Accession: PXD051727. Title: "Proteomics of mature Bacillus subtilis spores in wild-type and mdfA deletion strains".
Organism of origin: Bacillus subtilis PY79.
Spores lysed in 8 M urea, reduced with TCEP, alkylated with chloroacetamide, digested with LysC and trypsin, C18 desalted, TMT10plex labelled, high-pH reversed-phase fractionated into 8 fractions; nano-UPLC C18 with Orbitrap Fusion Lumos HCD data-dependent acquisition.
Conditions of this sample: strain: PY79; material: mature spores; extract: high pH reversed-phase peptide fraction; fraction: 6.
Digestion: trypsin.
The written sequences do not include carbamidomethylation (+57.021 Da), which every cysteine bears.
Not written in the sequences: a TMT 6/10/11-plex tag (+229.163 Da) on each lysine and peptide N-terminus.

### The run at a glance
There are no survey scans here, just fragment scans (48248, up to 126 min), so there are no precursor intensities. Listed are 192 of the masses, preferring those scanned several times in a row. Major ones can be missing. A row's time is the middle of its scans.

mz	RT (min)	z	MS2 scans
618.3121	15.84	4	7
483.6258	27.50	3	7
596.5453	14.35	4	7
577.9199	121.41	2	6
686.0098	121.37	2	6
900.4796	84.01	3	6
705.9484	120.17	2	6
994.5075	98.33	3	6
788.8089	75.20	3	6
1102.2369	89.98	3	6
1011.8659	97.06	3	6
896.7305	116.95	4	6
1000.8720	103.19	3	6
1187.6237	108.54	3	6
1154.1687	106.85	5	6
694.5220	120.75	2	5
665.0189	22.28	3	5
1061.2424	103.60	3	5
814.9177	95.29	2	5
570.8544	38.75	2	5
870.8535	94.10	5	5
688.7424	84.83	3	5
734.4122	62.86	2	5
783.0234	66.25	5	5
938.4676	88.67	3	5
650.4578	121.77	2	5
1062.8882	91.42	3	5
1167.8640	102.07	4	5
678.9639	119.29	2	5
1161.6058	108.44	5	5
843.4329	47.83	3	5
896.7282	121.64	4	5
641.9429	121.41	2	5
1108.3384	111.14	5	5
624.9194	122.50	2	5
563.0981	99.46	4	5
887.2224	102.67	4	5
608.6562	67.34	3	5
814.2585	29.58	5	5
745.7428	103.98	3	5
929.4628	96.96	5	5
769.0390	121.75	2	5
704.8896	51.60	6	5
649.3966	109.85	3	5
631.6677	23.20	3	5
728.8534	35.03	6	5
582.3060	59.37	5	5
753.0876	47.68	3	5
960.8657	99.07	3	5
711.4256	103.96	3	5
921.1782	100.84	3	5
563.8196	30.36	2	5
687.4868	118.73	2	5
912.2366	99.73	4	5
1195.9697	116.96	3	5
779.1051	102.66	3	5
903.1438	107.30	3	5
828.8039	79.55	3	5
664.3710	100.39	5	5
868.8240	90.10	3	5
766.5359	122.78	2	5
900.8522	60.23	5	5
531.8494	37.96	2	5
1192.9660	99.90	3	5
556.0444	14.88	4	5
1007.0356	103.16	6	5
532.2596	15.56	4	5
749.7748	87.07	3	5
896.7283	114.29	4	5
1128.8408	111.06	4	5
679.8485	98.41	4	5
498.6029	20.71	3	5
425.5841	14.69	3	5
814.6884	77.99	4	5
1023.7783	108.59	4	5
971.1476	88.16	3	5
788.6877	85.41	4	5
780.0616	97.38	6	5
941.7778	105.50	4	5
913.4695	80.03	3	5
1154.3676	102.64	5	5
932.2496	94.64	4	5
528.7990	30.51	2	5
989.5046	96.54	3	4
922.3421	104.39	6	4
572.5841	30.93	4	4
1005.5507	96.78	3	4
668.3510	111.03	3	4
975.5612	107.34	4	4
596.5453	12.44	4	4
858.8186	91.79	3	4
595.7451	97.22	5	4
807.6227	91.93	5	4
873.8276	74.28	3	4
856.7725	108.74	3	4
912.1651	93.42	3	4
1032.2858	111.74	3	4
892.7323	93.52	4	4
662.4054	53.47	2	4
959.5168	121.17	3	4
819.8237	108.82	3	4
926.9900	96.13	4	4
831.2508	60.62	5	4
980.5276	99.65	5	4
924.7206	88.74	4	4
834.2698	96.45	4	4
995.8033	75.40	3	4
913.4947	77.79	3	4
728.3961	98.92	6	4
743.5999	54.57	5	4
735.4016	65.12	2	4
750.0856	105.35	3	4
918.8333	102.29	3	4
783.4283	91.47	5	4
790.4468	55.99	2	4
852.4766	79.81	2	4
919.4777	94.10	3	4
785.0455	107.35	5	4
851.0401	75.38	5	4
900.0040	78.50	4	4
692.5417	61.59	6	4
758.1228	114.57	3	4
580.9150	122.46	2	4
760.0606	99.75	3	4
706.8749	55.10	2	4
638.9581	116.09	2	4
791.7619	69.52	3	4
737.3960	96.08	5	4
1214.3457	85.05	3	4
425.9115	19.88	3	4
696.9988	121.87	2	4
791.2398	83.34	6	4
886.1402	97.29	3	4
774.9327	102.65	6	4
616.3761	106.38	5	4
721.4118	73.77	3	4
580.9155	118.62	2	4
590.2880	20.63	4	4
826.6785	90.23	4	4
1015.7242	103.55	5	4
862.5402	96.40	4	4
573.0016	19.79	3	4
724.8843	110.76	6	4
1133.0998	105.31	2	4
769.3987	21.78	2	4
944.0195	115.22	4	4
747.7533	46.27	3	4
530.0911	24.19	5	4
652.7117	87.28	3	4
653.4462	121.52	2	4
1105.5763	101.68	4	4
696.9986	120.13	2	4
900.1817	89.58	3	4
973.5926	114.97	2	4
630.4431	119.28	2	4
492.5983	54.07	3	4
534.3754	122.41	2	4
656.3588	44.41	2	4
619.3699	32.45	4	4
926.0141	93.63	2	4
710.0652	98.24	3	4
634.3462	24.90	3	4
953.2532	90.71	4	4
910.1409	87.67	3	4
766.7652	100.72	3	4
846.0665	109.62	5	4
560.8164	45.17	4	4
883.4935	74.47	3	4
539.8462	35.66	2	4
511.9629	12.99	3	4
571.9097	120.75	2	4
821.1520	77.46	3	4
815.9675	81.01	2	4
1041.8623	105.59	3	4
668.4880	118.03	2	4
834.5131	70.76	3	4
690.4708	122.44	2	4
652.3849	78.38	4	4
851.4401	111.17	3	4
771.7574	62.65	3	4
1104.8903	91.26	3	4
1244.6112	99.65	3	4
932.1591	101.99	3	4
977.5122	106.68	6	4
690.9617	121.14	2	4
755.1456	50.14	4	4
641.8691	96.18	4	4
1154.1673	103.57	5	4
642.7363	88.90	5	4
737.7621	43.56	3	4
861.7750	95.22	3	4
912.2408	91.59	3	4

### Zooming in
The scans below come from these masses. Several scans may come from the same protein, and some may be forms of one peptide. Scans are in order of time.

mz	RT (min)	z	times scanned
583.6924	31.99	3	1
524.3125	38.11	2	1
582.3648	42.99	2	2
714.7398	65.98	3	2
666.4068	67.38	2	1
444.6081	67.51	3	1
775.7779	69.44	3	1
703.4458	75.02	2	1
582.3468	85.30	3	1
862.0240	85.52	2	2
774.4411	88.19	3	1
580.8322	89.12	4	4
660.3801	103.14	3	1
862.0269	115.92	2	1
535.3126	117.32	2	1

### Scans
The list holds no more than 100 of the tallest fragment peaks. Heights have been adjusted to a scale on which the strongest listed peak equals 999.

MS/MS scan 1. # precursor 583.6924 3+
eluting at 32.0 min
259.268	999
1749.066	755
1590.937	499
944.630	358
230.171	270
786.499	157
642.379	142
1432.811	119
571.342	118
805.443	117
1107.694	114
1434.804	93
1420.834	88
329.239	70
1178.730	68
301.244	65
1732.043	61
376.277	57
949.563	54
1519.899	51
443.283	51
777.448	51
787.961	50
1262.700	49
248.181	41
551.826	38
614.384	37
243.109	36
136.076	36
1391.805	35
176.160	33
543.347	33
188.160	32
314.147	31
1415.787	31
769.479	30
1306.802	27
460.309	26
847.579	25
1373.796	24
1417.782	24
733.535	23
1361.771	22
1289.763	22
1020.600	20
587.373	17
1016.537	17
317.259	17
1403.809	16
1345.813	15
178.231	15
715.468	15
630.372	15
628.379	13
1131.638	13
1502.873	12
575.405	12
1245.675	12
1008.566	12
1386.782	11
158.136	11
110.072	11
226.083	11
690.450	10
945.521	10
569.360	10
Interpretation: VNQAYPNKK (firm)
Source protein: Uncharacterized phosphatase PhoE (phoE, O07617)
Annotated peaks: [(376.28, "y1"), (733.54, "y2"), (847.58, "y3"), (944.63, "y4"), (1107.69, "y5"), (1178.73, "y6"), (1306.80, "y7"), (1420.83, "y8"), (329.24, "b1"), (443.28, "b2"), (571.34, "b3"), (642.38, "b4"), (805.44, "b5"), (1016.54, "b7"), (1373.80, "b8"), (1289.76, "y7-NH3"), (1403.81, "y8-NH3"), (301.24, "a1"), (543.35, "a3"), (614.38, "a4"), (777.45, "a5"), (1749.07, "precursor"), (314.15, "internal NQA"), (569.36, "internal PNK"), (136.08, "Imm-Y"), (230.17, "intact tag")]

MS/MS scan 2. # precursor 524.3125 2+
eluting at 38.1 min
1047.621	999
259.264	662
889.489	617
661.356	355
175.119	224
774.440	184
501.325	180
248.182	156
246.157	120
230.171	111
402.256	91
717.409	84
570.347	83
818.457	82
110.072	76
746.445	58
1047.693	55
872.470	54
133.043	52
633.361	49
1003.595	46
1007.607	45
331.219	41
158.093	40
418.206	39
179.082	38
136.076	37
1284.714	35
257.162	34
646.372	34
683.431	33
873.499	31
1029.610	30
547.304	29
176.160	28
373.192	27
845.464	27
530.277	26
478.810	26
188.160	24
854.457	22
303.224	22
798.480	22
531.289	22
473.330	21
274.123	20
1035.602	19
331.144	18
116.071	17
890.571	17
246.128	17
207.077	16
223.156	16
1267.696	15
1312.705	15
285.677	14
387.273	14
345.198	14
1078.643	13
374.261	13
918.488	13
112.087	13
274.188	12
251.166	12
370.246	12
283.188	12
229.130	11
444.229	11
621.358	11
Interpretation: TAVCLVR (firm)
Source protein: Uncharacterized phosphatase PhoE (phoE, O07617)
Annotated peaks: [(175.12, "y1"), (274.19, "y2"), (387.27, "y3"), (547.30, "y4"), (646.37, "y5"), (717.41, "y6"), (331.22, "b1"), (402.26, "b2"), (501.33, "b3"), (661.36, "b4"), (774.44, "b5"), (158.09, "y1-NH3"), (257.16, "y2-NH3"), (370.25, "y3-NH3"), (530.28, "y4-NH3"), (303.22, "a1"), (374.26, "a2"), (473.33, "a3"), (633.36, "a4"), (746.45, "a5"), (1047.62, "precursor"), (331.14, "internal AVC"), (373.19, "internal VCL"), (444.23, "internal AVCL"), (112.09, "Imm-R-NH3"), (133.04, "Imm-C(cam)"), (230.17, "intact tag")]

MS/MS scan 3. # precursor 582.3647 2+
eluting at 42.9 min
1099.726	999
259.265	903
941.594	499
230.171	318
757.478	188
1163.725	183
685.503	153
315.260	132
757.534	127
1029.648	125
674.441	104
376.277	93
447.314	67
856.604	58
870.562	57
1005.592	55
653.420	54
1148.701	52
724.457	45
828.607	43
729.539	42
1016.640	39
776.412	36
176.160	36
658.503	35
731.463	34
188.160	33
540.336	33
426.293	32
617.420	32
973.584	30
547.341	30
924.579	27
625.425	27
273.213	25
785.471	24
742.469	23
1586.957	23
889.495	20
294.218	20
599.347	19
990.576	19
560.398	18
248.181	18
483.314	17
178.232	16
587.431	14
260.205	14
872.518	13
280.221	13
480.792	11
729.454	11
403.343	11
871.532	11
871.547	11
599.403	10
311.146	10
Interpretation: LM[Oxidation]GGLAK (good)
Source protein: Uncharacterized phosphatase PhoE (phoE, O07617)
Annotated peaks: [(376.28, "y1"), (447.31, "y2"), (560.40, "y3"), (617.42, "y4"), (674.44, "y5"), (757.48, "y6-CH4SO"), (426.29, "b2-CH4SO"), (483.31, "b3-CH4SO"), (540.34, "b4-CH4SO"), (653.42, "b5-CH4SO"), (724.46, "b6-CH4SO"), (315.26, "a1"), (1163.73, "precursor"), (230.17, "intact tag")]

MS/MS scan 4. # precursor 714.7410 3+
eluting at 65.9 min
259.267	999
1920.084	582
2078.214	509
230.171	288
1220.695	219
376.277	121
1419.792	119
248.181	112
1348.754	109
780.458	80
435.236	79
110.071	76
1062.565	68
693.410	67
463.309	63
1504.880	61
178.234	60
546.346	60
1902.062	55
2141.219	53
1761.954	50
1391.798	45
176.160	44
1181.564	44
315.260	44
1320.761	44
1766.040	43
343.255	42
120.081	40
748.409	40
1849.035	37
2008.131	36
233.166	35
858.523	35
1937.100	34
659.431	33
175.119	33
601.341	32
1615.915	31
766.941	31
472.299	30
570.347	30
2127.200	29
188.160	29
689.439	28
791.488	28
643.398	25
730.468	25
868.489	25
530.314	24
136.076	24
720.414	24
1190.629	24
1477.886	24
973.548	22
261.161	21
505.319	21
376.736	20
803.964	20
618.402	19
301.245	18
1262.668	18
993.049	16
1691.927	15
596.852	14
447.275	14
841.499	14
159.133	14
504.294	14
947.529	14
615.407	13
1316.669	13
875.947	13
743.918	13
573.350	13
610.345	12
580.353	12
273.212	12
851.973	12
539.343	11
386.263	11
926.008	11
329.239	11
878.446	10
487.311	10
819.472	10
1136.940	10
Interpretation: LEEFKDQALM[Oxidation]SK (firm)
Source protein: DNA polymerase I (polA, O34996)
Annotated peaks: [(376.28, "y1"), (463.31, "y2"), (610.35, "y3"), (343.26, "b1"), (472.30, "b2"), (601.34, "b3"), (748.41, "b4"), (1220.70, "b6"), (1348.75, "b7"), (1419.79, "b8"), (766.94, "b9^2"), (546.35, "y3-CH4SO"), (659.43, "y4-CH4SO"), (730.47, "y5-CH4SO"), (858.52, "y6-CH4SO"), (973.55, "y7-CH4SO"), (1477.89, "y9-CH4SO"), (1615.92, "b10-CH4SO"), (315.26, "a1"), (573.35, "a3"), (720.41, "a4"), (1320.76, "a7"), (1391.80, "a8"), (693.41, "precursor-CH4SO^3"), (120.08, "Imm-F"), (230.17, "intact tag")]

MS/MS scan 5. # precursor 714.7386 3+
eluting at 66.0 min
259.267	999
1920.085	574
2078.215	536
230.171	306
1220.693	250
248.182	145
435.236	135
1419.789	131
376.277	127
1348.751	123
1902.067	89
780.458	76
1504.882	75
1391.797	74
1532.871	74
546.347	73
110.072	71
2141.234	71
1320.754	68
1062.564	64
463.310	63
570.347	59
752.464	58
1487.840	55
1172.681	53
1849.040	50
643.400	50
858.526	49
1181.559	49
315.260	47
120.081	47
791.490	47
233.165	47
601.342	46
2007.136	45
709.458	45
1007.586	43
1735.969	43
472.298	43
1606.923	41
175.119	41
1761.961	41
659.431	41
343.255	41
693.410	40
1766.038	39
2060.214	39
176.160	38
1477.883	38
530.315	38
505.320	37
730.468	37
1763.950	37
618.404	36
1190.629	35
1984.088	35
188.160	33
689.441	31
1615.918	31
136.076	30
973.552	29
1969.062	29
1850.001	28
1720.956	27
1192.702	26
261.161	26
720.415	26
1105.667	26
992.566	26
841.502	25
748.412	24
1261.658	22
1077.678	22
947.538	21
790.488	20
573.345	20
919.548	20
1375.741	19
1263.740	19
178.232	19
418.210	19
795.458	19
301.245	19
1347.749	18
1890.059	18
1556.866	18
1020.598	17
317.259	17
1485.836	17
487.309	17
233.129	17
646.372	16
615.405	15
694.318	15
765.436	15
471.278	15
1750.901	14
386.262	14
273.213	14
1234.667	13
Same precursor as scan 4 and at about the same time. Recurring here: scan 4's b2, b3, b4, b6, b7, b8, y1 and y2.
Interpretation: LEEFKDQALM[Oxidation]SK (firm)
Source protein: DNA polymerase I (polA, O34996)
Annotated peaks: [(376.28, "y1"), (463.31, "y2"), (343.26, "b1"), (472.30, "b2"), (601.34, "b3"), (748.41, "b4"), (1105.67, "b5"), (1220.69, "b6"), (1348.75, "b7"), (1419.79, "b8"), (1532.87, "b9"), (546.35, "y3-CH4SO"), (659.43, "y4-CH4SO"), (730.47, "y5-CH4SO"), (858.53, "y6-CH4SO"), (973.55, "y7-CH4SO"), (1477.88, "y9-CH4SO"), (1606.92, "y10-CH4SO"), (1735.97, "y11-CH4SO"), (1615.92, "b10-CH4SO"), (315.26, "a1"), (573.35, "a3"), (720.42, "a4"), (1077.68, "a5"), (1192.70, "a6"), (1320.75, "a7"), (1391.80, "a8"), (1504.88, "a9"), (693.41, "precursor-CH4SO^3"), (120.08, "Imm-F"), (230.17, "intact tag")]

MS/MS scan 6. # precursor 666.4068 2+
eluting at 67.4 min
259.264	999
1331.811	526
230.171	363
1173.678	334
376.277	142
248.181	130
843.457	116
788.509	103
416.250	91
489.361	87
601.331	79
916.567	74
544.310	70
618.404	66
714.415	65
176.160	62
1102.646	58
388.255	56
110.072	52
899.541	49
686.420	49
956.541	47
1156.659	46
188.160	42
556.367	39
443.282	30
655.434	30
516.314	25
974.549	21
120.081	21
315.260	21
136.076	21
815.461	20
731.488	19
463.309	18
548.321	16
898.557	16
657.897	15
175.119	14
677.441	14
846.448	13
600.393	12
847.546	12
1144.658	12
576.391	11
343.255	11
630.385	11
Interpretation: WQGIELK (firm)
Source protein: DNA polymerase I (polA, O34996)
Annotated peaks: [(376.28, "y1"), (489.36, "y2"), (618.40, "y3"), (731.49, "y4"), (788.51, "y5"), (916.57, "y6"), (416.25, "b1"), (544.31, "b2"), (601.33, "b3"), (714.42, "b4"), (843.46, "b5"), (956.54, "b6"), (600.39, "y3-H2O"), (898.56, "y6-H2O"), (899.54, "y6-NH3"), (388.26, "a1"), (516.31, "a2"), (686.42, "a4"), (815.46, "a5"), (657.90, "precursor-NH3^2"), (1331.81, "precursor"), (230.17, "intact tag")]

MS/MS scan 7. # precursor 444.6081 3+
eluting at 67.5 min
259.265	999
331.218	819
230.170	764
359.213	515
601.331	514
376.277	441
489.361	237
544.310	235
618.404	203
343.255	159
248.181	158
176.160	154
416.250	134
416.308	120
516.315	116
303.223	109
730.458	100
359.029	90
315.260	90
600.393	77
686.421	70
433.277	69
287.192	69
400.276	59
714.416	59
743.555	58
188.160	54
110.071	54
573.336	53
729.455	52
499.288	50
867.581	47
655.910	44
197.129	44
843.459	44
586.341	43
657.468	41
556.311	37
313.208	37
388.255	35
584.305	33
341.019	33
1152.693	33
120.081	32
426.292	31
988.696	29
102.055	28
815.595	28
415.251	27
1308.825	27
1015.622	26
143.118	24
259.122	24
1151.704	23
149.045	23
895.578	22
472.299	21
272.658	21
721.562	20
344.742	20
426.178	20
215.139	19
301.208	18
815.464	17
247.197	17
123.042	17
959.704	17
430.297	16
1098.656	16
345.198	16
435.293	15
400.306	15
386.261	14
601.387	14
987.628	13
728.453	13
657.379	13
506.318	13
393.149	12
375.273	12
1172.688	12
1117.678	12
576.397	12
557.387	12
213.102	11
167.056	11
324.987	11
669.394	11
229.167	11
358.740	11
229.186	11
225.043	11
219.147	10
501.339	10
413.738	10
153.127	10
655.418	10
Same neutral mass as scan 6, in a different charge state and at about the same time. Shared peaks include that scan's b1, b2, b3, b4, b5, y1, y2 and y3.
Interpretation: WQGIELK (firm)
Source protein: DNA polymerase I (polA, O34996)
Annotated peaks: [(376.28, "y1"), (489.36, "y2"), (618.40, "y3"), (416.25, "b1"), (544.31, "b2"), (601.33, "b3"), (714.42, "b4"), (843.46, "b5"), (600.39, "y3-H2O"), (584.31, "b3-NH3"), (388.26, "a1"), (516.32, "a2"), (573.34, "a3"), (686.42, "a4"), (815.46, "a5"), (102.06, "Imm-E"), (230.17, "intact tag")]

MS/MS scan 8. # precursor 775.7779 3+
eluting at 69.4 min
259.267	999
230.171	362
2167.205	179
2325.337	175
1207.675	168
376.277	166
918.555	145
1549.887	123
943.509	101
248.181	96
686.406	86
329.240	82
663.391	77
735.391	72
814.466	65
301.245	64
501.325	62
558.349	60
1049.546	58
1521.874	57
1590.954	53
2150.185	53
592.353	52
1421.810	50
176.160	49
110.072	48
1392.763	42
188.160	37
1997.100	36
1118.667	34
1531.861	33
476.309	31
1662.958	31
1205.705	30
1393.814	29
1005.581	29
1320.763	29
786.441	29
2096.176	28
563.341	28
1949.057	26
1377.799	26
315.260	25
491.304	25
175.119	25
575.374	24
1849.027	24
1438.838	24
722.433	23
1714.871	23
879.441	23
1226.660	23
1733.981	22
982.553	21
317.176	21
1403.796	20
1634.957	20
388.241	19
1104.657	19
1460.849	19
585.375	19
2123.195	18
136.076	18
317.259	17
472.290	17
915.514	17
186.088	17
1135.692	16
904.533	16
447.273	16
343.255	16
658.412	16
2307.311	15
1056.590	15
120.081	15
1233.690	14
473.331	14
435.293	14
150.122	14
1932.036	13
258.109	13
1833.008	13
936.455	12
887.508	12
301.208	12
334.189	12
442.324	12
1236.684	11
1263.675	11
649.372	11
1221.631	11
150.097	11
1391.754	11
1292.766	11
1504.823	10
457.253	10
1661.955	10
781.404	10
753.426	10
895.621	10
Interpretation: VFSGDKDLTQLATDK (firm)
Source protein: DNA polymerase I (polA, O34996)
Annotated peaks: [(376.28, "y1"), (491.30, "y2"), (592.35, "y3"), (663.39, "y4"), (904.53, "y6"), (1005.58, "y7"), (1118.67, "y8"), (1233.69, "y9"), (1590.95, "y10"), (1997.10, "y14"), (329.24, "b1"), (476.31, "b2"), (563.34, "b3"), (735.39, "b5"), (1207.68, "b7"), (1320.76, "b8"), (1421.81, "b9"), (1662.96, "b11"), (1733.98, "b12"), (887.51, "y6-NH3"), (1833.01, "y13-NH3"), (1403.80, "b9-H2O"), (1531.86, "b10-H2O"), (301.25, "a1"), (1292.77, "a8"), (1393.81, "a9"), (1634.96, "a11"), (2325.34, "precursor"), (120.08, "Imm-F"), (230.17, "intact tag")]

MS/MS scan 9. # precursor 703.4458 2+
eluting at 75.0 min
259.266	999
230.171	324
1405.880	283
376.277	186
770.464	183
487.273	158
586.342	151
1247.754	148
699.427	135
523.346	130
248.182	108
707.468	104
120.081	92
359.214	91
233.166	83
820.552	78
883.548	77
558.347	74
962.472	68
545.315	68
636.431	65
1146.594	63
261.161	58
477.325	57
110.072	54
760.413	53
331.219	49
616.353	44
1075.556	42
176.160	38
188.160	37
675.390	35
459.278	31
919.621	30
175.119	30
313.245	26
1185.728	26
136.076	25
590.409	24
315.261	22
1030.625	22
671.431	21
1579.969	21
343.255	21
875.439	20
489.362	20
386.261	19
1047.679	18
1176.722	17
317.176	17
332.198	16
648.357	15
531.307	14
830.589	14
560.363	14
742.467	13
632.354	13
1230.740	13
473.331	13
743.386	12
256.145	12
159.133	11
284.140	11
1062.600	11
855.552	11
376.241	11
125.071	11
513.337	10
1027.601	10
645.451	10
Interpretation: EQVIAIFK (firm)
Source protein: DNA polymerase I (polA, O34996)
Annotated peaks: [(376.28, "y1"), (523.35, "y2"), (636.43, "y3"), (707.47, "y4"), (820.55, "y5"), (919.62, "y6"), (1047.68, "y7"), (359.21, "b1"), (487.27, "b2"), (586.34, "b3"), (699.43, "b4"), (770.46, "b5"), (883.55, "b6"), (1030.63, "b7"), (331.22, "a1"), (459.28, "a2"), (558.35, "a3"), (671.43, "a4"), (742.47, "a5"), (855.55, "a6"), (1405.88, "precursor"), (332.20, "internal AIF"), (120.08, "Imm-F"), (230.17, "intact tag")]

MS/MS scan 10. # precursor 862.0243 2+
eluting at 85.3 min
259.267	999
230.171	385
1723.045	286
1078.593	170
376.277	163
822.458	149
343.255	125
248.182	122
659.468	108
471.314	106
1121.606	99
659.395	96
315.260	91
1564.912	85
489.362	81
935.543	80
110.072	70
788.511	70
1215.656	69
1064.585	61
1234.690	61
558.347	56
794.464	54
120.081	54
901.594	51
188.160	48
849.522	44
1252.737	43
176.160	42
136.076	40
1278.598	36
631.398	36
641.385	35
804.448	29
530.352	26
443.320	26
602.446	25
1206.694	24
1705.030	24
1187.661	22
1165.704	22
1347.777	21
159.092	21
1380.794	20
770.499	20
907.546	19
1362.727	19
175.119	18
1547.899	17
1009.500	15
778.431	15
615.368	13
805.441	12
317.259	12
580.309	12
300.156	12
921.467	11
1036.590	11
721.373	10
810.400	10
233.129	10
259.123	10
Interpretation: LQSTYIEGLLK (firm)
Source protein: DNA polymerase I (polA, O34996)
Annotated peaks: [(376.28, "y1"), (489.36, "y2"), (602.45, "y3"), (659.47, "y4"), (788.51, "y5"), (901.59, "y6"), (1165.70, "y8"), (1252.74, "y9"), (1380.79, "y10"), (343.26, "b1"), (471.31, "b2"), (558.35, "b3"), (659.40, "b4"), (822.46, "b5"), (935.54, "b6"), (1064.59, "b7"), (1121.61, "b8"), (1234.69, "b9"), (1347.78, "b10"), (770.50, "y5-H2O"), (641.39, "b4-H2O"), (804.45, "b5-H2O"), (315.26, "a1"), (443.32, "a2"), (530.35, "a3"), (631.40, "a4"), (794.46, "a5"), (907.55, "a6"), (1036.59, "a7"), (1206.69, "a9"), (1723.05, "precursor"), (300.16, "internal IEG"), (136.08, "Imm-Y"), (230.17, "intact tag")]

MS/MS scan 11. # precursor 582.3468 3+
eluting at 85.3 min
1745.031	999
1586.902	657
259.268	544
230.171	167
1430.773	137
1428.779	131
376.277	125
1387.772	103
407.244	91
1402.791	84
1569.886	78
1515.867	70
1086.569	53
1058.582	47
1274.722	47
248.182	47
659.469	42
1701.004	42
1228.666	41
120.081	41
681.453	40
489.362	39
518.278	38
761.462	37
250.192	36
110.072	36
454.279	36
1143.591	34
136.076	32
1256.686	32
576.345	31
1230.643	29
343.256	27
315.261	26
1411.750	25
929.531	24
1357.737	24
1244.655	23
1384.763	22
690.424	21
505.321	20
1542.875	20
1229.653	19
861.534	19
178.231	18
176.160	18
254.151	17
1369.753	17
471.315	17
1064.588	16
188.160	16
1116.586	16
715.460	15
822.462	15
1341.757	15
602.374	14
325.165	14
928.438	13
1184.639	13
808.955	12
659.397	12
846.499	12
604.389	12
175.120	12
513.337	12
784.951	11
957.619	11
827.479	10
Against scan 10, this peptide measures about 21.98 Da heavier. The peaks in common include that scan's b1, b2, b4, b5, y1, y2 and y4. Moved by the same mass: scan 10's b7 to 1086.57, b8 to 1143.59, b9 to 1256.69, b10 to 1369.75, y9 to 1274.72.
Interpretation: LQSTYIEGLLK with a sodium ion in place of a proton (+21.982 Da) (unlocalised) (good)
Source protein: DNA polymerase I (polA, O34996)
Annotated peaks: [(376.28, "y1"), (489.36, "y2"), (659.47, "y4"), (1274.72, "y9"), (1402.79, "y10"), (343.26, "b1"), (471.32, "b2"), (659.40, "b4"), (822.46, "b5"), (1086.57, "b7"), (1143.59, "b8"), (1256.69, "b9"), (1369.75, "b10"), (1384.76, "y10-H2O"), (315.26, "a1"), (1341.76, "a10"), (576.35, "precursor-H2O^3"), (1745.03, "precursor"), (136.08, "Imm-Y"), (230.17, "intact tag")]

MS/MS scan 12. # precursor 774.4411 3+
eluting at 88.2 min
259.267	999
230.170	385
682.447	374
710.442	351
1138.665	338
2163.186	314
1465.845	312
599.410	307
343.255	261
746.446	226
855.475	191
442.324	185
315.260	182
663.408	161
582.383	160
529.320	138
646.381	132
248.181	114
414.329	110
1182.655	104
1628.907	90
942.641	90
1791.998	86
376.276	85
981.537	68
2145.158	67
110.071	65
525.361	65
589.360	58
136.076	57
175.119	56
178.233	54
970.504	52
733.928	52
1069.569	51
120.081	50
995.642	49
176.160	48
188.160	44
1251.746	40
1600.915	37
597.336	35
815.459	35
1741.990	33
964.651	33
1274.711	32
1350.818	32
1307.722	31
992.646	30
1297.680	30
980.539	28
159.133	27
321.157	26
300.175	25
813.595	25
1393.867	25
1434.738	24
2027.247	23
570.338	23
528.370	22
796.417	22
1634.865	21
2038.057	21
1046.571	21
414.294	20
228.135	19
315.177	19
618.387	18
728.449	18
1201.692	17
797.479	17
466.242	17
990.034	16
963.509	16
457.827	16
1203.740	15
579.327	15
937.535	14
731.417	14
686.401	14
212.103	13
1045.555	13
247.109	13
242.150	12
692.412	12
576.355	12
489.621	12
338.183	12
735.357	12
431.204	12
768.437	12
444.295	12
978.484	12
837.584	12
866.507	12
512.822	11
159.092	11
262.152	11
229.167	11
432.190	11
Interpretation: LADKHDIVDYILQYR with an M+1 precursor (firm)
Source protein: DNA polymerase I (polA, O34996)
Annotated peaks: [(175.12, "y1"), (338.18, "y2"), (466.24, "y3"), (579.33, "y4"), (692.41, "y5"), (855.48, "y6"), (970.50, "y7"), (1069.57, "y8"), (1182.66, "y9"), (1297.68, "y10"), (1434.74, "y11"), (1792.00, "y12"), (343.26, "b1"), (414.29, "b2"), (529.32, "b3"), (1138.67, "b6"), (1251.75, "b7"), (1350.82, "b8"), (1465.85, "b9"), (1628.91, "b10"), (1741.99, "b11"), (321.16, "y2-NH3"), (980.54, "y14-H2O^2"), (315.26, "a1"), (1600.92, "a10"), (768.44, "precursor-NH3^3"), (110.07, "Imm-H"), (136.08, "Imm-Y"), (230.17, "intact tag")]

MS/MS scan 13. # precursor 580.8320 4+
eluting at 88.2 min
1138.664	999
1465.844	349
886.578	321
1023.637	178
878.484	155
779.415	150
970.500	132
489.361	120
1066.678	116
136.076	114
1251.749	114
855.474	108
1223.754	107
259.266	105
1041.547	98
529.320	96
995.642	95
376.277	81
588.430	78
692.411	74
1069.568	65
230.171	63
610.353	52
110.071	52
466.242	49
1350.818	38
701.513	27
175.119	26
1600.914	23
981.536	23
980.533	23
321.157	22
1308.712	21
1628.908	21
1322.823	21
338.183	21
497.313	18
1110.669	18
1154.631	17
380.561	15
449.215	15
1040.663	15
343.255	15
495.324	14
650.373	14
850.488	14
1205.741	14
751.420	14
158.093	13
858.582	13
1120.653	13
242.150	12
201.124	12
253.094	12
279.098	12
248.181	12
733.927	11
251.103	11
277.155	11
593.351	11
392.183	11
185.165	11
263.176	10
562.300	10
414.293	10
Interpretation: LADKHDIVDYILQYR (firm)
Source protein: DNA polymerase I (polA, O34996)
Annotated peaks: [(175.12, "y1"), (338.18, "y2"), (466.24, "y3"), (692.41, "y5"), (855.47, "y6"), (970.50, "y7"), (1069.57, "y8"), (343.26, "b1"), (414.29, "b2"), (529.32, "b3"), (886.58, "b4"), (1023.64, "b5"), (1138.66, "b6"), (1251.75, "b7"), (1350.82, "b8"), (1465.84, "b9"), (1628.91, "b10"), (158.09, "y1-NH3"), (321.16, "y2-NH3"), (449.22, "y3-NH3"), (562.30, "y4-NH3"), (980.53, "y14-H2O^2"), (1120.65, "b6-H2O"), (858.58, "a4"), (995.64, "a5"), (1110.67, "a6"), (1223.75, "a7"), (1322.82, "a8"), (1600.91, "a10"), (242.15, "internal LQ"), (251.10, "internal DY-CO"), (253.09, "internal HD"), (277.16, "internal YI"), (279.10, "internal DY"), (392.18, "internal DYI"), (495.32, "internal KH"), (610.35, "internal DKH"), (110.07, "Imm-H"), (136.08, "Imm-Y"), (230.17, "intact tag")]

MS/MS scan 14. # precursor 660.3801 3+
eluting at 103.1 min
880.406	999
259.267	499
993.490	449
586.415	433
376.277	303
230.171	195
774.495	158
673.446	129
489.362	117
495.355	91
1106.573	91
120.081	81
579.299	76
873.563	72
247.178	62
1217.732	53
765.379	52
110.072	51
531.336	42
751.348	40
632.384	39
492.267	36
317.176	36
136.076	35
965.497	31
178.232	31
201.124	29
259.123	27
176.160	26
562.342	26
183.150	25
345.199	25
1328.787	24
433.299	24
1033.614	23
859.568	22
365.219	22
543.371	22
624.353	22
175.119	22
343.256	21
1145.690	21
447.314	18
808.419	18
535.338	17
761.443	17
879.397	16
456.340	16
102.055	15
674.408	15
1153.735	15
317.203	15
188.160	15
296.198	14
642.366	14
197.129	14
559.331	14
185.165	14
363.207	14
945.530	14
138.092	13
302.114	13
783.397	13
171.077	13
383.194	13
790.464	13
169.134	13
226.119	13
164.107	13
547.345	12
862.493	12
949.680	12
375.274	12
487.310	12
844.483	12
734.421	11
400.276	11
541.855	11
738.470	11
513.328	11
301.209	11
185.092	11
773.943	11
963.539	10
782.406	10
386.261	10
Interpretation: DFSWDIIVTSPLK (firm)
Source protein: Uncharacterized phosphatase PhoE (phoE, O07617)
Annotated peaks: [(376.28, "y1"), (489.36, "y2"), (586.42, "y3"), (673.45, "y4"), (774.50, "y5"), (873.56, "y6"), (345.20, "b1"), (492.27, "b2"), (579.30, "b3"), (765.38, "b4"), (880.41, "b5"), (993.49, "b6"), (1106.57, "b7"), (541.86, "y8-NH3^2"), (317.20, "a1"), (965.50, "a6"), (185.09, "internal SP"), (201.12, "internal VT"), (302.11, "internal WD"), (120.08, "Imm-F"), (230.17, "intact tag")]

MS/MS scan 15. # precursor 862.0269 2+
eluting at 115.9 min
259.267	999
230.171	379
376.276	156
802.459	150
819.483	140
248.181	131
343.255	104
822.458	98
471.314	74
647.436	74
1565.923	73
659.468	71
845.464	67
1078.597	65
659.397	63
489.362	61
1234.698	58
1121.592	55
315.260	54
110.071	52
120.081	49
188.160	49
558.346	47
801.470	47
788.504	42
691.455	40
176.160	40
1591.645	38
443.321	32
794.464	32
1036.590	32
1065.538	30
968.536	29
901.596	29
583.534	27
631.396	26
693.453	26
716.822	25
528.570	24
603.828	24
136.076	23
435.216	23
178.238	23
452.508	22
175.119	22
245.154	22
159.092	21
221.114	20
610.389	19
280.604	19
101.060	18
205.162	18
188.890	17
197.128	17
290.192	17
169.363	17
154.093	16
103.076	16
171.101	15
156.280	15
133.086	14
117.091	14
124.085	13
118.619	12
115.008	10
The same precursor as scan 10, but 31 min later. Recurring here: that scan's b4, b5, b9, y1, y2, y4, y5 and y6.
Interpretation: LQSTYIEGLLK (firm)
Source protein: DNA polymerase I (polA, O34996)
Annotated peaks: [(376.28, "y1"), (489.36, "y2"), (659.47, "y4"), (788.50, "y5"), (901.60, "y6"), (343.26, "b1"), (471.31, "b2"), (558.35, "b3"), (659.40, "b4"), (822.46, "b5"), (1234.70, "b9"), (315.26, "a1"), (443.32, "a2"), (631.40, "a4"), (794.46, "a5"), (136.08, "Imm-Y"), (230.17, "intact tag")]

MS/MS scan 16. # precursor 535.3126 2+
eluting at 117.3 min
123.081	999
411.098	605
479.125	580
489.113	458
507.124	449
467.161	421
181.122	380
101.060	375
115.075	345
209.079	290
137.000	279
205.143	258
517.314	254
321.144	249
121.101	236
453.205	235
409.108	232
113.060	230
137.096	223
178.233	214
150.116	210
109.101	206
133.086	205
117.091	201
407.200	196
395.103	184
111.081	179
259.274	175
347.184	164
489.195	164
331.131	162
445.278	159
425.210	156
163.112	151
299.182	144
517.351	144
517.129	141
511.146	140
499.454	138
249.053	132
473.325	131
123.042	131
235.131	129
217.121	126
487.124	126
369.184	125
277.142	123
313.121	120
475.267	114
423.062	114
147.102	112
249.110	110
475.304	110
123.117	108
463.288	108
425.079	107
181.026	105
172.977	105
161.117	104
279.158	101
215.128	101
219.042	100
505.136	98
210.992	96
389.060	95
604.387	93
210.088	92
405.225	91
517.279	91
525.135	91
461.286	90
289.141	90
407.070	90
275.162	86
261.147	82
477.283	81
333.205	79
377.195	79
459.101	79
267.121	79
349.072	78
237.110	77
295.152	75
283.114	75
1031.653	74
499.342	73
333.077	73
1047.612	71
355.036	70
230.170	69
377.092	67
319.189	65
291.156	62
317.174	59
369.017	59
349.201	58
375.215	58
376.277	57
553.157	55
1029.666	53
Interpretation: no peptide assigned

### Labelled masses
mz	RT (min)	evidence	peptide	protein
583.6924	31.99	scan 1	VNQAYPNKK	phoE
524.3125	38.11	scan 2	TAVCLVR	phoE
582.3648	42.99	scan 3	LM[Oxidation]GGLAK	phoE
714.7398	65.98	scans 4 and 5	LEEFKDQALM[Oxidation]SK	polA
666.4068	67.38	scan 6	WQGIELK	polA
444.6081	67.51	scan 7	WQGIELK	polA
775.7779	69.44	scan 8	VFSGDKDLTQLATDK	polA
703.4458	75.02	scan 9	EQVIAIFK	polA
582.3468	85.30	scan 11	LQSTYIEGLLK with a sodium ion in place of a proton (+21.982 Da); the site is not settled	polA
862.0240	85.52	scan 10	LQSTYIEGLLK	polA
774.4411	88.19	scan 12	LADKHDIVDYILQYR with an M+1 precursor	polA
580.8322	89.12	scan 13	LADKHDIVDYILQYR	polA
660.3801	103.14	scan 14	DFSWDIIVTSPLK	phoE
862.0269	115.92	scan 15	LQSTYIEGLLK	polA
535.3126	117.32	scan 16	unknown	-

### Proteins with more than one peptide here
- Scans 1, 2, 3 and 14: 4 peptides of Uncharacterized phosphatase PhoE (phoE, O07617). These scans cover residues 2-8, 45-57 and 118-133 of its 193 residues.
- Scans 4, 5, 6, 7, 8, 9, 10, 11, 12, 13 and 15: 6 peptides of DNA polymerase I (polA, O34996). These scans cover residues 132-146, 232-243, 269-276, 386-392, 568-582 and 587-597 of its 880 residues.